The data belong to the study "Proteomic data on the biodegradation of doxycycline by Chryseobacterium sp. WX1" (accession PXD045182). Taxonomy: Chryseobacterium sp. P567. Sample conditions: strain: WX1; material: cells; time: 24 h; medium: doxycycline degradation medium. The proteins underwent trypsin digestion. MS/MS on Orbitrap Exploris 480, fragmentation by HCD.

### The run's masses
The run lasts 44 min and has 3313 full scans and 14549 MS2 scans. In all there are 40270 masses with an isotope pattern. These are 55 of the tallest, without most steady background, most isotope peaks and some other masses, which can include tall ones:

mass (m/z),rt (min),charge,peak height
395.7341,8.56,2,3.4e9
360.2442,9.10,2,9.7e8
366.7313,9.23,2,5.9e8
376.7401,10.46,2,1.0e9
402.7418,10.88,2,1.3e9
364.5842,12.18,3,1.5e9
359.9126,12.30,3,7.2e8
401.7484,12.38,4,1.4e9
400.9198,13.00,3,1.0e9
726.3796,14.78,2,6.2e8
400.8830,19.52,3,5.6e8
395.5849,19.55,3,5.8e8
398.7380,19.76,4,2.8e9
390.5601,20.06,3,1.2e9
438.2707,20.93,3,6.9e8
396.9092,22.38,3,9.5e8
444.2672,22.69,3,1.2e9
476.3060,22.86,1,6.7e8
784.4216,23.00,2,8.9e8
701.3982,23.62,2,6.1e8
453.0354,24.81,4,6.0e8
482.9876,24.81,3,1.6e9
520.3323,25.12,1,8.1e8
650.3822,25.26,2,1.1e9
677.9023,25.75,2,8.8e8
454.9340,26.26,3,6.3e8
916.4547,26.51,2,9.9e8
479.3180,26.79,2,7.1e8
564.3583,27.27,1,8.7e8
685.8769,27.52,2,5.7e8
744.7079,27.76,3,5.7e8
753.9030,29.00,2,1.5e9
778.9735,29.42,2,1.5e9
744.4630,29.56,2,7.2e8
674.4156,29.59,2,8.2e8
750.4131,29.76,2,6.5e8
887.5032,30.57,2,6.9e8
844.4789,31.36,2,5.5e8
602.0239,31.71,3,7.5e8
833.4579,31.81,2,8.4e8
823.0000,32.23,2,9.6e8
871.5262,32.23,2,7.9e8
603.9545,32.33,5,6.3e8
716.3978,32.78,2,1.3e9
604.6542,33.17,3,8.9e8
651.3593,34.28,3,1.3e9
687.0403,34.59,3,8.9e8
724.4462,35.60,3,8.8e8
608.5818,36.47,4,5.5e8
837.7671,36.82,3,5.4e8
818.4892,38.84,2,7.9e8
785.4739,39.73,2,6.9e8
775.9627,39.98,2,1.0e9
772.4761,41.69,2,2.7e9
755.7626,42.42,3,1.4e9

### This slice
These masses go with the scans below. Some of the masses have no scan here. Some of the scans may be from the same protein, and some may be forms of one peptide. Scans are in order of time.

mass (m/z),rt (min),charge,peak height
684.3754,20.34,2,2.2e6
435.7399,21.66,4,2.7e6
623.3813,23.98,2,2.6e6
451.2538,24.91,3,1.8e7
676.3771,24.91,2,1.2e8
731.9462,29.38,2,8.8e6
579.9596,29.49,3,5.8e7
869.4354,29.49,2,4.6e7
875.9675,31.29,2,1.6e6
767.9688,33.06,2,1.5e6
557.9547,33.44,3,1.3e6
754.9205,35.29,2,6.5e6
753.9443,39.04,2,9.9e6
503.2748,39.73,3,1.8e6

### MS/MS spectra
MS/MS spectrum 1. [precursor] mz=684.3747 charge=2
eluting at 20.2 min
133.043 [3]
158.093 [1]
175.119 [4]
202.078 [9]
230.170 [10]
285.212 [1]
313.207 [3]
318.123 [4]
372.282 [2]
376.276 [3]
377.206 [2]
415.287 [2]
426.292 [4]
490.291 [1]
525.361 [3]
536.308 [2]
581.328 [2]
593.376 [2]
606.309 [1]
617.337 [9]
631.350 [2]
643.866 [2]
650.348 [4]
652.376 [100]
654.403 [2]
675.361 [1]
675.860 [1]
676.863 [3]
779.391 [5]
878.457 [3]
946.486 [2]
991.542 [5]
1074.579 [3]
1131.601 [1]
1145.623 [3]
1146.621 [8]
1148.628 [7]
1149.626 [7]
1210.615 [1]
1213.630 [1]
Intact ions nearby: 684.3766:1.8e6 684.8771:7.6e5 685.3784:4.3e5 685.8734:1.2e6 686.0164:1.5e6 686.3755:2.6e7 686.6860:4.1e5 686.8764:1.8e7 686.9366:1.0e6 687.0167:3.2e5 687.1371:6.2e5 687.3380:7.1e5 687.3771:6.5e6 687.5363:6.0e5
Call: [TMT6plex]-M[Oxidation]LVENC[Carbamidomethyl]K[TMT6plex]
Confidence: 90%
Source protein: Glycerol-3-phosphate dehydrogenase (EU348_14760, A0A411DU34, Chryseobacterium indologenes)
Labelled peaks:
| m/z | ion |
|---|---|
| 376.276 | y1 |
| 536.308 | y2 |
| 650.348 | y3 |
| 779.391 | y4 |
| 878.457 | y5 |
| 991.542 | y6 |
| 377.206 | b1 |
| 490.291 | b2 |
| 426.292 | b2-CH4SO |
| 525.361 | b3-CH4SO |
| 654.403 | b4-CH4SO |
| 652.376 | parent-CH4SO²⁺ |
| 675.860 | parent-NH3²⁺ |
| 133.043 | Imm-C(cam) |
| 230.170 | tag ion |

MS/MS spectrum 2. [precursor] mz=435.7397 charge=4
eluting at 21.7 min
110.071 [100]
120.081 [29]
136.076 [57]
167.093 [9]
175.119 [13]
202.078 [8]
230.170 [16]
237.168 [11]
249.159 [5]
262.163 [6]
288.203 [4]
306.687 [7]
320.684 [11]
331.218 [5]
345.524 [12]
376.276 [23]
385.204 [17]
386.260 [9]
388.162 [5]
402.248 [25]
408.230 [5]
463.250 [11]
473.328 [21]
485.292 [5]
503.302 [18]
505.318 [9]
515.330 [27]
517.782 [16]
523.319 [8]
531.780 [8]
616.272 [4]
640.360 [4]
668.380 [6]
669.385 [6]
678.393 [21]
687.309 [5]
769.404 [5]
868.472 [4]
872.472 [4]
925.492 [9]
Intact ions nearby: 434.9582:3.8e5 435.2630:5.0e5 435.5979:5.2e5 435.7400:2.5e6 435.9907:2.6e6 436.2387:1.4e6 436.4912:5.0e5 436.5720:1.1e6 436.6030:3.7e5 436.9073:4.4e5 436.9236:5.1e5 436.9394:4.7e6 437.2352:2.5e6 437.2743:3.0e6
Call: [TMT6plex]-TATHEVGHYLNLR
Confidence: 99%
Source protein: Zinc metalloprotease (EG352_17905, A0A1Z3W8H2, Chryseobacterium indologenes)
Labelled peaks:
| m/z | ion |
|---|---|
| 175.119 | y1 |
| 288.203 | y2 |
| 515.330 | y4 |
| 678.393 | y5 |
| 408.230 | y6²⁺ |
| 872.472 | y7 |
| 331.218 | b1 |
| 503.302 | b3 |
| 640.360 | b4 |
| 320.684 | b4²⁺ |
| 769.404 | b5 |
| 385.204 | b5²⁺ |
| 868.472 | b6 |
| 925.492 | b7 |
| 463.250 | b7²⁺ |
| 531.780 | b8²⁺ |
| 485.292 | b3-H2O |
| 110.071 | Imm-H |
| 136.076 | Imm-Y |
| 230.170 | tag ion |

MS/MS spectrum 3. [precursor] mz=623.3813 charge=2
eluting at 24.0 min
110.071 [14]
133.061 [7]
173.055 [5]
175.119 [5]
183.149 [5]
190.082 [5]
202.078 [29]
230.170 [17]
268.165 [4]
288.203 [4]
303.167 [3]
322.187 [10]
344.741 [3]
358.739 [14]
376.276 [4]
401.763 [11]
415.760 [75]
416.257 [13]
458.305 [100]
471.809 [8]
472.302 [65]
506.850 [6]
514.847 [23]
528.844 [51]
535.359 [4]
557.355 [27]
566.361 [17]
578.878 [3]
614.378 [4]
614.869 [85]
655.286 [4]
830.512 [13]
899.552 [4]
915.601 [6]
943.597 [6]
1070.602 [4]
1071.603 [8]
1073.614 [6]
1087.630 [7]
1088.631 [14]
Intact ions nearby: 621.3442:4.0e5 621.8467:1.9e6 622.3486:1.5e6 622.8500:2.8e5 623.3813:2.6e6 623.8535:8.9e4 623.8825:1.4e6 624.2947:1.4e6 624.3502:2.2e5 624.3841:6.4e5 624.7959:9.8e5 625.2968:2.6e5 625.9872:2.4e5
Call: [TMT6plex]-K[TMT6plex]ENILGN
Confidence: 90%
Source protein: Ribonuclease 3 (rnc, A0A411DI22, Chryseobacterium indologenes)
Labelled peaks:
| m/z | ion |
|---|---|
| 133.061 | y1 |
| 190.082 | y2 |
| 303.167 | y3 |
| 830.512 | b3 |
| 943.597 | b4 |
| 472.302 | b4²⁺ |
| 528.844 | b5²⁺ |
| 557.355 | b6²⁺ |
| 173.055 | y2-NH3 |
| 915.601 | a4 |
| 614.378 | parent-H2O²⁺ |
| 614.869 | parent-NH3²⁺ |
| 230.170 | tag ion |

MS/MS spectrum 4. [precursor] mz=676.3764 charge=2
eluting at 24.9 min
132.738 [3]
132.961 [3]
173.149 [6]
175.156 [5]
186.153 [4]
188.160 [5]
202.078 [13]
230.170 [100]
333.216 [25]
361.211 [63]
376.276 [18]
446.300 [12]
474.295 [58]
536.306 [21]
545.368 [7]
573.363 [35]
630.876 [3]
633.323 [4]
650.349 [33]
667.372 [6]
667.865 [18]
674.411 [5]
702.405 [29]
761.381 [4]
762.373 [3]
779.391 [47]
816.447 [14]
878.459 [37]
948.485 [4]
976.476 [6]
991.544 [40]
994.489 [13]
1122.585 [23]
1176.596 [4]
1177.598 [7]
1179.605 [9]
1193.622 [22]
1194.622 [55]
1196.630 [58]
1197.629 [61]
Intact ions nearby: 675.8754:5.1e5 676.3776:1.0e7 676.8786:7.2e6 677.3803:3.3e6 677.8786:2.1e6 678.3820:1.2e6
Against scan 1, the neutral mass is about 16.00 Da lighter. The peaks in common include that scan's y1, y2, y3, y4, y5 and y6. Shifted by that mass: that scan's b1 to 361.211, b2 to 474.295.
Call: [TMT6plex]-MLVENC[Carbamidomethyl]K[TMT6plex]
Confidence: 99%
Source protein: Glycerol-3-phosphate dehydrogenase (EU348_14760, A0A411DU34, Chryseobacterium indologenes)
Labelled peaks:
| m/z | ion |
|---|---|
| 376.276 | y1 |
| 536.306 | y2 |
| 650.349 | y3 |
| 779.391 | y4 |
| 878.459 | y5 |
| 991.544 | y6 |
| 361.211 | b1 |
| 474.295 | b2 |
| 573.363 | b3 |
| 702.405 | b4 |
| 816.447 | b5 |
| 976.476 | b6 |
| 633.323 | y3-NH3 |
| 761.381 | y4-H2O |
| 333.216 | a1 |
| 446.300 | a2 |
| 545.368 | a3 |
| 674.411 | a4 |
| 948.485 | a6 |
| 667.372 | parent-H2O²⁺ |
| 667.865 | parent-NH3²⁺ |
| 230.170 | tag ion |

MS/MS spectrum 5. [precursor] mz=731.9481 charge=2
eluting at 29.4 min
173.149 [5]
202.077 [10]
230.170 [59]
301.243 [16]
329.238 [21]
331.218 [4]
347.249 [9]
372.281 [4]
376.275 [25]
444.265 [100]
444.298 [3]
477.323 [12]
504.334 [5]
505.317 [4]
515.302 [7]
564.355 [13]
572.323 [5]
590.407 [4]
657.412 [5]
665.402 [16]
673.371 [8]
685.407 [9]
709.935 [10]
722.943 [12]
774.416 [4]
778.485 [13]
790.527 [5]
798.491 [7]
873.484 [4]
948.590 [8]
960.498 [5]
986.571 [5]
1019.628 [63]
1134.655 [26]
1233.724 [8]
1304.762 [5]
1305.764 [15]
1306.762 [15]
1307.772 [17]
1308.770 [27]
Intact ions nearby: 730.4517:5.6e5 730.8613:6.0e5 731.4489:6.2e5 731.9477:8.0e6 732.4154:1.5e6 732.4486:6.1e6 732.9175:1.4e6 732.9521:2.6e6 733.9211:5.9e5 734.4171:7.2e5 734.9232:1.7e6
Call: [TMT6plex]-VN[Deamidated]AGIITSTK[TMT6plex]
Confidence: 99%
Source protein: Toxic anion resistance protein (EU348_14695, A0A411DU48, Chryseobacterium indologenes)
Labelled peaks:
| m/z | ion |
|---|---|
| 376.275 | y1 |
| 477.323 | y2 |
| 564.355 | y3 |
| 665.402 | y4 |
| 778.485 | y5 |
| 948.590 | y7 |
| 1019.628 | y8 |
| 1134.655 | y9 |
| 329.238 | b1 |
| 444.265 | b2 |
| 515.302 | b3 |
| 572.323 | b4 |
| 685.407 | b5 |
| 798.491 | b6 |
| 986.571 | b8 |
| 301.243 | a1 |
| 657.412 | a5 |
| 722.943 | parent-H2O²⁺ |
| 230.170 | tag ion |

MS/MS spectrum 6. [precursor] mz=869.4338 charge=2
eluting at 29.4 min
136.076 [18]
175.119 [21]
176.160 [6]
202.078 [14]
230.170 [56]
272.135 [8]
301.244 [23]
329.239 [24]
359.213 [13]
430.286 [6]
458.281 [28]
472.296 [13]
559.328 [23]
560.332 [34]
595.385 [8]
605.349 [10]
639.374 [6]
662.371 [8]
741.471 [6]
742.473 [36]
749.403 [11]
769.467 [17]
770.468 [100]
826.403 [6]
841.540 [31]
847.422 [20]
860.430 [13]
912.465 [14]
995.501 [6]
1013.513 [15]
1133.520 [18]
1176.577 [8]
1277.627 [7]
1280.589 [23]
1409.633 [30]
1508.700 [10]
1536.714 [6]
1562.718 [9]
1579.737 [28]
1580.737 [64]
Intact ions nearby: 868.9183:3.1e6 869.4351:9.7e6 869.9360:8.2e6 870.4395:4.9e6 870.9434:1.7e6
Call: [TMT6plex]-VEFGSYTYTATNR
Confidence: 99%
Source protein: Efflux RND transporter permease subunit (EU348_06050, A0A411DK92, Chryseobacterium indologenes)
Labelled peaks:
| m/z | ion |
|---|---|
| 175.119 | y1 |
| 826.403 | y7 |
| 1133.520 | y10 |
| 1280.589 | y11 |
| 1409.633 | y12 |
| 329.239 | b1 |
| 458.281 | b2 |
| 605.349 | b3 |
| 662.371 | b4 |
| 749.403 | b5 |
| 912.465 | b6 |
| 1013.513 | b7 |
| 1176.577 | b8 |
| 1277.627 | b9 |
| 272.135 | y2-NH3 |
| 995.501 | b7-H2O |
| 301.244 | a1 |
| 430.286 | a2 |
| 860.430 | parent-H2O²⁺ |
| 136.076 | Imm-Y |
| 230.170 | tag ion |

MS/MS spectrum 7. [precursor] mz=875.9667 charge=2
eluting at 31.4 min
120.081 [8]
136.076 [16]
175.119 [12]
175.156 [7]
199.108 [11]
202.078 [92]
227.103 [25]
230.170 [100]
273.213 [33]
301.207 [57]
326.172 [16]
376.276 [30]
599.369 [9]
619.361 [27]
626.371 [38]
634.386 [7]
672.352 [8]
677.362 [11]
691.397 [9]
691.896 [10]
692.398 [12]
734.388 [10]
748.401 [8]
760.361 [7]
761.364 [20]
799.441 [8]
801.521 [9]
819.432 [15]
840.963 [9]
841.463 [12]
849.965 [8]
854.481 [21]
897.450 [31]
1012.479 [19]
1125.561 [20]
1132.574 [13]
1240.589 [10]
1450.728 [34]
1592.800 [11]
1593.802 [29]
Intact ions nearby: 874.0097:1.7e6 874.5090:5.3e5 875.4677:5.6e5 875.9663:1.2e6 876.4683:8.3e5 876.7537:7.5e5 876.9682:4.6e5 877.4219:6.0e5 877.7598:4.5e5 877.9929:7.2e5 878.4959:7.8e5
Call: [TMT6plex]-APLDIDYDNEK[TMT6plex]
Confidence: 99%
Source protein: 1-acyl-sn-glycerol-3-phosphate acyltransferase (EG352_20405, A0AAD0YX03, Chryseobacterium indologenes)
Labelled peaks:
| m/z | ion |
|---|---|
| 376.276 | y1 |
| 619.361 | y3 |
| 734.388 | y4 |
| 897.450 | y5 |
| 1012.479 | y6 |
| 1125.561 | y7 |
| 1240.589 | y8 |
| 1450.728 | y10 |
| 301.207 | b1 |
| 626.371 | b4 |
| 854.481 | b6 |
| 1132.574 | b8 |
| 273.213 | a1 |
| 326.172 | int. PLD |
| 136.076 | Imm-Y |
| 230.170 | tag ion |

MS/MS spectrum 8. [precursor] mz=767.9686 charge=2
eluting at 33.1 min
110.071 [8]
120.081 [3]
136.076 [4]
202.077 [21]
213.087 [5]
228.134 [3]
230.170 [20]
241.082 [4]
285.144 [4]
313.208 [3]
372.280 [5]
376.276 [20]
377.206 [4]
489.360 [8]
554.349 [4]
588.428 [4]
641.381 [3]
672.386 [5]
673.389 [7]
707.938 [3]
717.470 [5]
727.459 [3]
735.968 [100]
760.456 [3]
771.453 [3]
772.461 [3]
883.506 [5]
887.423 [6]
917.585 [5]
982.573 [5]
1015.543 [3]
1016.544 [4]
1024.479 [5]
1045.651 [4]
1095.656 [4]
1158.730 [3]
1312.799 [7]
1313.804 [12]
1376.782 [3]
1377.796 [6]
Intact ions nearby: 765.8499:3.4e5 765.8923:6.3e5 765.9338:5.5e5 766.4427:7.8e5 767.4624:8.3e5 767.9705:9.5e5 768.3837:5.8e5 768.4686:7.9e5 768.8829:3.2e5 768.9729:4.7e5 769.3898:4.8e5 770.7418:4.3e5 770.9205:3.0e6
Call: [TMT6plex]-M[Oxidation]IQSIEVIK[TMT6plex]
Confidence: 99%
Source protein: Universal stress protein (EU348_18580, A0A411DRT4, Chryseobacterium indologenes)
Labelled peaks:
| m/z | ion |
|---|---|
| 376.276 | y1 |
| 489.360 | y2 |
| 588.428 | y3 |
| 717.470 | y4 |
| 917.585 | y6 |
| 1045.651 | y7 |
| 1158.730 | y8 |
| 377.206 | b1 |
| 554.349 | b3-CH4SO |
| 641.381 | b4-CH4SO |
| 883.506 | b6-CH4SO |
| 982.573 | b7-CH4SO |
| 1095.656 | b8-CH4SO |
| 735.968 | parent-CH4SO²⁺ |
| 230.170 | tag ion |

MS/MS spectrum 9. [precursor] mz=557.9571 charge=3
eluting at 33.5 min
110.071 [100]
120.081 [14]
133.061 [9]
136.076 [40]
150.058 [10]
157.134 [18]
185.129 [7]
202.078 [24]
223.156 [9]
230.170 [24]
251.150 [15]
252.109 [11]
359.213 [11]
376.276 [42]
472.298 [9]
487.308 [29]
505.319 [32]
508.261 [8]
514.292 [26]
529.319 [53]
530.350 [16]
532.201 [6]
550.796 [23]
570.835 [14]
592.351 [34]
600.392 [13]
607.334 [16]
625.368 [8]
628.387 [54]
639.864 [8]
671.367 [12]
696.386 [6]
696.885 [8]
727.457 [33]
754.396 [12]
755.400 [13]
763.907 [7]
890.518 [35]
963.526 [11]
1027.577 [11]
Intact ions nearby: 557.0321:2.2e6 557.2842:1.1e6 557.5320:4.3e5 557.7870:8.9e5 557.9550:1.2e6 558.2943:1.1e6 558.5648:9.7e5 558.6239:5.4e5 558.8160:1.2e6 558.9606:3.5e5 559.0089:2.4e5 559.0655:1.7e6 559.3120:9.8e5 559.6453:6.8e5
Call: [TMT6plex]-EIGVVYHLHNMM
Confidence: 99%
Source protein: NADH-quinone oxidoreductase subunit C (nuoC, A0A1Z3W8V6, Chryseobacterium indologenes)
Labelled peaks:
| m/z | ion |
|---|---|
| 150.058 | y1 |
| 532.201 | y4 |
| 359.213 | b1 |
| 472.298 | b2 |
| 529.319 | b3 |
| 628.387 | b4 |
| 727.457 | b5 |
| 890.518 | b6 |
| 1027.577 | b7 |
| 514.292 | b7²⁺ |
| 570.835 | b8²⁺ |
| 696.386 | b10²⁺ |
| 600.392 | a4 |
| 223.156 | int. HL-CO |
| 251.150 | int. HL |
| 252.109 | int. HN |
| 110.071 | Imm-H |
| 136.076 | Imm-Y |
| 230.170 | tag ion |
| 696.885 | b10²⁺ 13C |

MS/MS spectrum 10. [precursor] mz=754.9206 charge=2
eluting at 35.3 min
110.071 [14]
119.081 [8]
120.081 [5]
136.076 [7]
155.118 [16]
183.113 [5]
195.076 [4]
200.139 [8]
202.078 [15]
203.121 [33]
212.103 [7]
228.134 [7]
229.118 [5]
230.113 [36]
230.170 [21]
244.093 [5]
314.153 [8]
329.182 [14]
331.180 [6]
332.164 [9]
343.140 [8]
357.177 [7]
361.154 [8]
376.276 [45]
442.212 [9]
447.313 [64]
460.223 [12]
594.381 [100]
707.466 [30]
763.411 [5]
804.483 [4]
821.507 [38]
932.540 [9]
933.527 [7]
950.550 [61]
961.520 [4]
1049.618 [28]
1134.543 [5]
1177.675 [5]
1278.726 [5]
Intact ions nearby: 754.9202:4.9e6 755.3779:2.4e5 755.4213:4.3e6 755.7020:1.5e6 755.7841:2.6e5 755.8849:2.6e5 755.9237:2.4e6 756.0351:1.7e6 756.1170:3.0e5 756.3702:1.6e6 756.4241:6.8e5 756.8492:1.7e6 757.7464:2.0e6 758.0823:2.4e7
Call: VMTQVENLFAK[TMT6plex]
Confidence: 99%
Source protein: Toxic anion resistance protein (EU348_14695, A0A411DU48, Chryseobacterium indologenes)
Labelled peaks:
| m/z | ion |
|---|---|
| 376.276 | y1 |
| 447.313 | y2 |
| 594.381 | y3 |
| 707.466 | y4 |
| 821.507 | y5 |
| 950.550 | y6 |
| 1049.618 | y7 |
| 1177.675 | y8 |
| 1278.726 | y9 |
| 332.164 | b3 |
| 460.223 | b4 |
| 804.483 | y5-NH3 |
| 932.540 | y6-H2O |
| 933.527 | y6-NH3 |
| 314.153 | b3-H2O |
| 442.212 | b4-H2O |
| 203.121 | a2 |
| 200.139 | int. QV-CO |
| 212.103 | int. TQ-H2O |
| 228.134 | int. QV |
| 229.118 | int. VE |
| 230.113 | int. TQ |
| 244.093 | int. EN |
| 329.182 | int. TQV |
| 343.140 | int. MTQ-H2O |
| 357.177 | int. QVE |
| 361.154 | int. MTQ |
| 120.081 | Imm-F |
| 230.170 | tag ion |

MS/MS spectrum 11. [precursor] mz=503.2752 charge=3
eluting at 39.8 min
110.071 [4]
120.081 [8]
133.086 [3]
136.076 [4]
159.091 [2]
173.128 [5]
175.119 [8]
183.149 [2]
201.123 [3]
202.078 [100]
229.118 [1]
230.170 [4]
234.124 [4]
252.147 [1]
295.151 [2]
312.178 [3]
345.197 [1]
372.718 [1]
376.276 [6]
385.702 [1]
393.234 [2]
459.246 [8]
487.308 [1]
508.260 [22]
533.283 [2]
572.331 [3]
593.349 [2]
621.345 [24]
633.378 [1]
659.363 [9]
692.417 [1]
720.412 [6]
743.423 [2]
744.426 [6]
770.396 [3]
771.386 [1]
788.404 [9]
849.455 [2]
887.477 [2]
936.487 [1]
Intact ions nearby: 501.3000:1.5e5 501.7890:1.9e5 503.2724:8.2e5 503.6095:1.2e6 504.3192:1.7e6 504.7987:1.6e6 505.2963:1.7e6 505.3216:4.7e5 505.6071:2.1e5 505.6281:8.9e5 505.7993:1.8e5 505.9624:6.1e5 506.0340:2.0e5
Call: [TMT6plex]-YN[Deamidated]LVESLFHR
Confidence: 99%
Source protein: Universal stress protein (EU348_18580, A0A411DRT4, Chryseobacterium indologenes)
Labelled peaks:
| m/z | ion |
|---|---|
| 175.119 | y1 |
| 312.178 | y2 |
| 459.246 | y3 |
| 572.331 | y4 |
| 659.363 | y5 |
| 788.404 | y6 |
| 887.477 | y7 |
| 393.234 | b1 |
| 508.260 | b2 |
| 621.345 | b3 |
| 720.412 | b4 |
| 849.455 | b5 |
| 936.487 | b6 |
| 295.151 | y2-NH3 |
| 770.396 | y6-H2O |
| 385.702 | y6-H2O²⁺ |
| 593.349 | a3 |
| 692.417 | a4 |
| 173.128 | int. SL-CO |
| 201.123 | int. SL |
| 229.118 | int. N[Deamidated]L |
| 110.071 | Imm-H |
| 120.081 | Imm-F |
| 136.076 | Imm-Y |
| 230.170 | tag ion |

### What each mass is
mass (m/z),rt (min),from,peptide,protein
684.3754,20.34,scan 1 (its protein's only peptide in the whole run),[TMT6plex]-M[Oxidation]LVENC[Carbamidomethyl]K[TMT6plex],Glycerol-3-phosphate dehydrogenase (A0A411DU34) (rests on one peptide)
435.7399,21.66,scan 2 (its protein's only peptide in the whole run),[TMT6plex]-TATHEVGHYLNLR,Zinc metalloprotease (A0A1Z3W8H2) (rests on one peptide)
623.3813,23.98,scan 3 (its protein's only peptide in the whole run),[TMT6plex]-K[TMT6plex]ENILGN,rnc (rests on one peptide)
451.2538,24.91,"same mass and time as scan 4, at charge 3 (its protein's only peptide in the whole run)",[TMT6plex]-MLVENC[Carbamidomethyl]K[TMT6plex],Glycerol-3-phosphate dehydrogenase (A0A411DU34) (rests on one peptide)
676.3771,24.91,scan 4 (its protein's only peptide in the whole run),[TMT6plex]-MLVENC[Carbamidomethyl]K[TMT6plex],Glycerol-3-phosphate dehydrogenase (A0A411DU34) (rests on one peptide)
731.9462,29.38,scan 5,[TMT6plex]-VN[Deamidated]AGIITSTK[TMT6plex],Toxic anion resistance protein (A0A411DU48)
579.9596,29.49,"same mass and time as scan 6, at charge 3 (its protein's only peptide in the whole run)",[TMT6plex]-VEFGSYTYTATNR,Efflux RND transporter permease subunit (A0A411DK92) (rests on one peptide)
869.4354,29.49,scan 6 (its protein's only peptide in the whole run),[TMT6plex]-VEFGSYTYTATNR,Efflux RND transporter permease subunit (A0A411DK92) (rests on one peptide)
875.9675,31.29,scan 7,[TMT6plex]-APLDIDYDNEK[TMT6plex],1-acyl-sn-glycerol-3-phosphate acyltransferase (A0AAD0YX03)
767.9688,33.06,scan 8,[TMT6plex]-M[Oxidation]IQSIEVIK[TMT6plex],Universal stress protein (A0A411DRT4)
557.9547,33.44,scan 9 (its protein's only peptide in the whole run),[TMT6plex]-EIGVVYHLHNMM,nuoC (rests on one peptide)
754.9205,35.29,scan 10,VMTQVENLFAK[TMT6plex],Toxic anion resistance protein (A0A411DU48)
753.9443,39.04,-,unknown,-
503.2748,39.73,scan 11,[TMT6plex]-YN[Deamidated]LVESLFHR,Universal stress protein (A0A411DRT4)

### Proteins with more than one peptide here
- Scans 5 and 10: 2 peptides of Toxic anion resistance protein (EU348_14695, A0A411DU48, Chryseobacterium indologenes). These scans cover residues 120-130 and 145-154 of its 366 residues.
- Scans 8 and 11: 2 peptides of Universal stress protein (EU348_18580, A0A411DRT4, Chryseobacterium indologenes). These scans cover residues 214-222 and 243-252 of its 274 residues.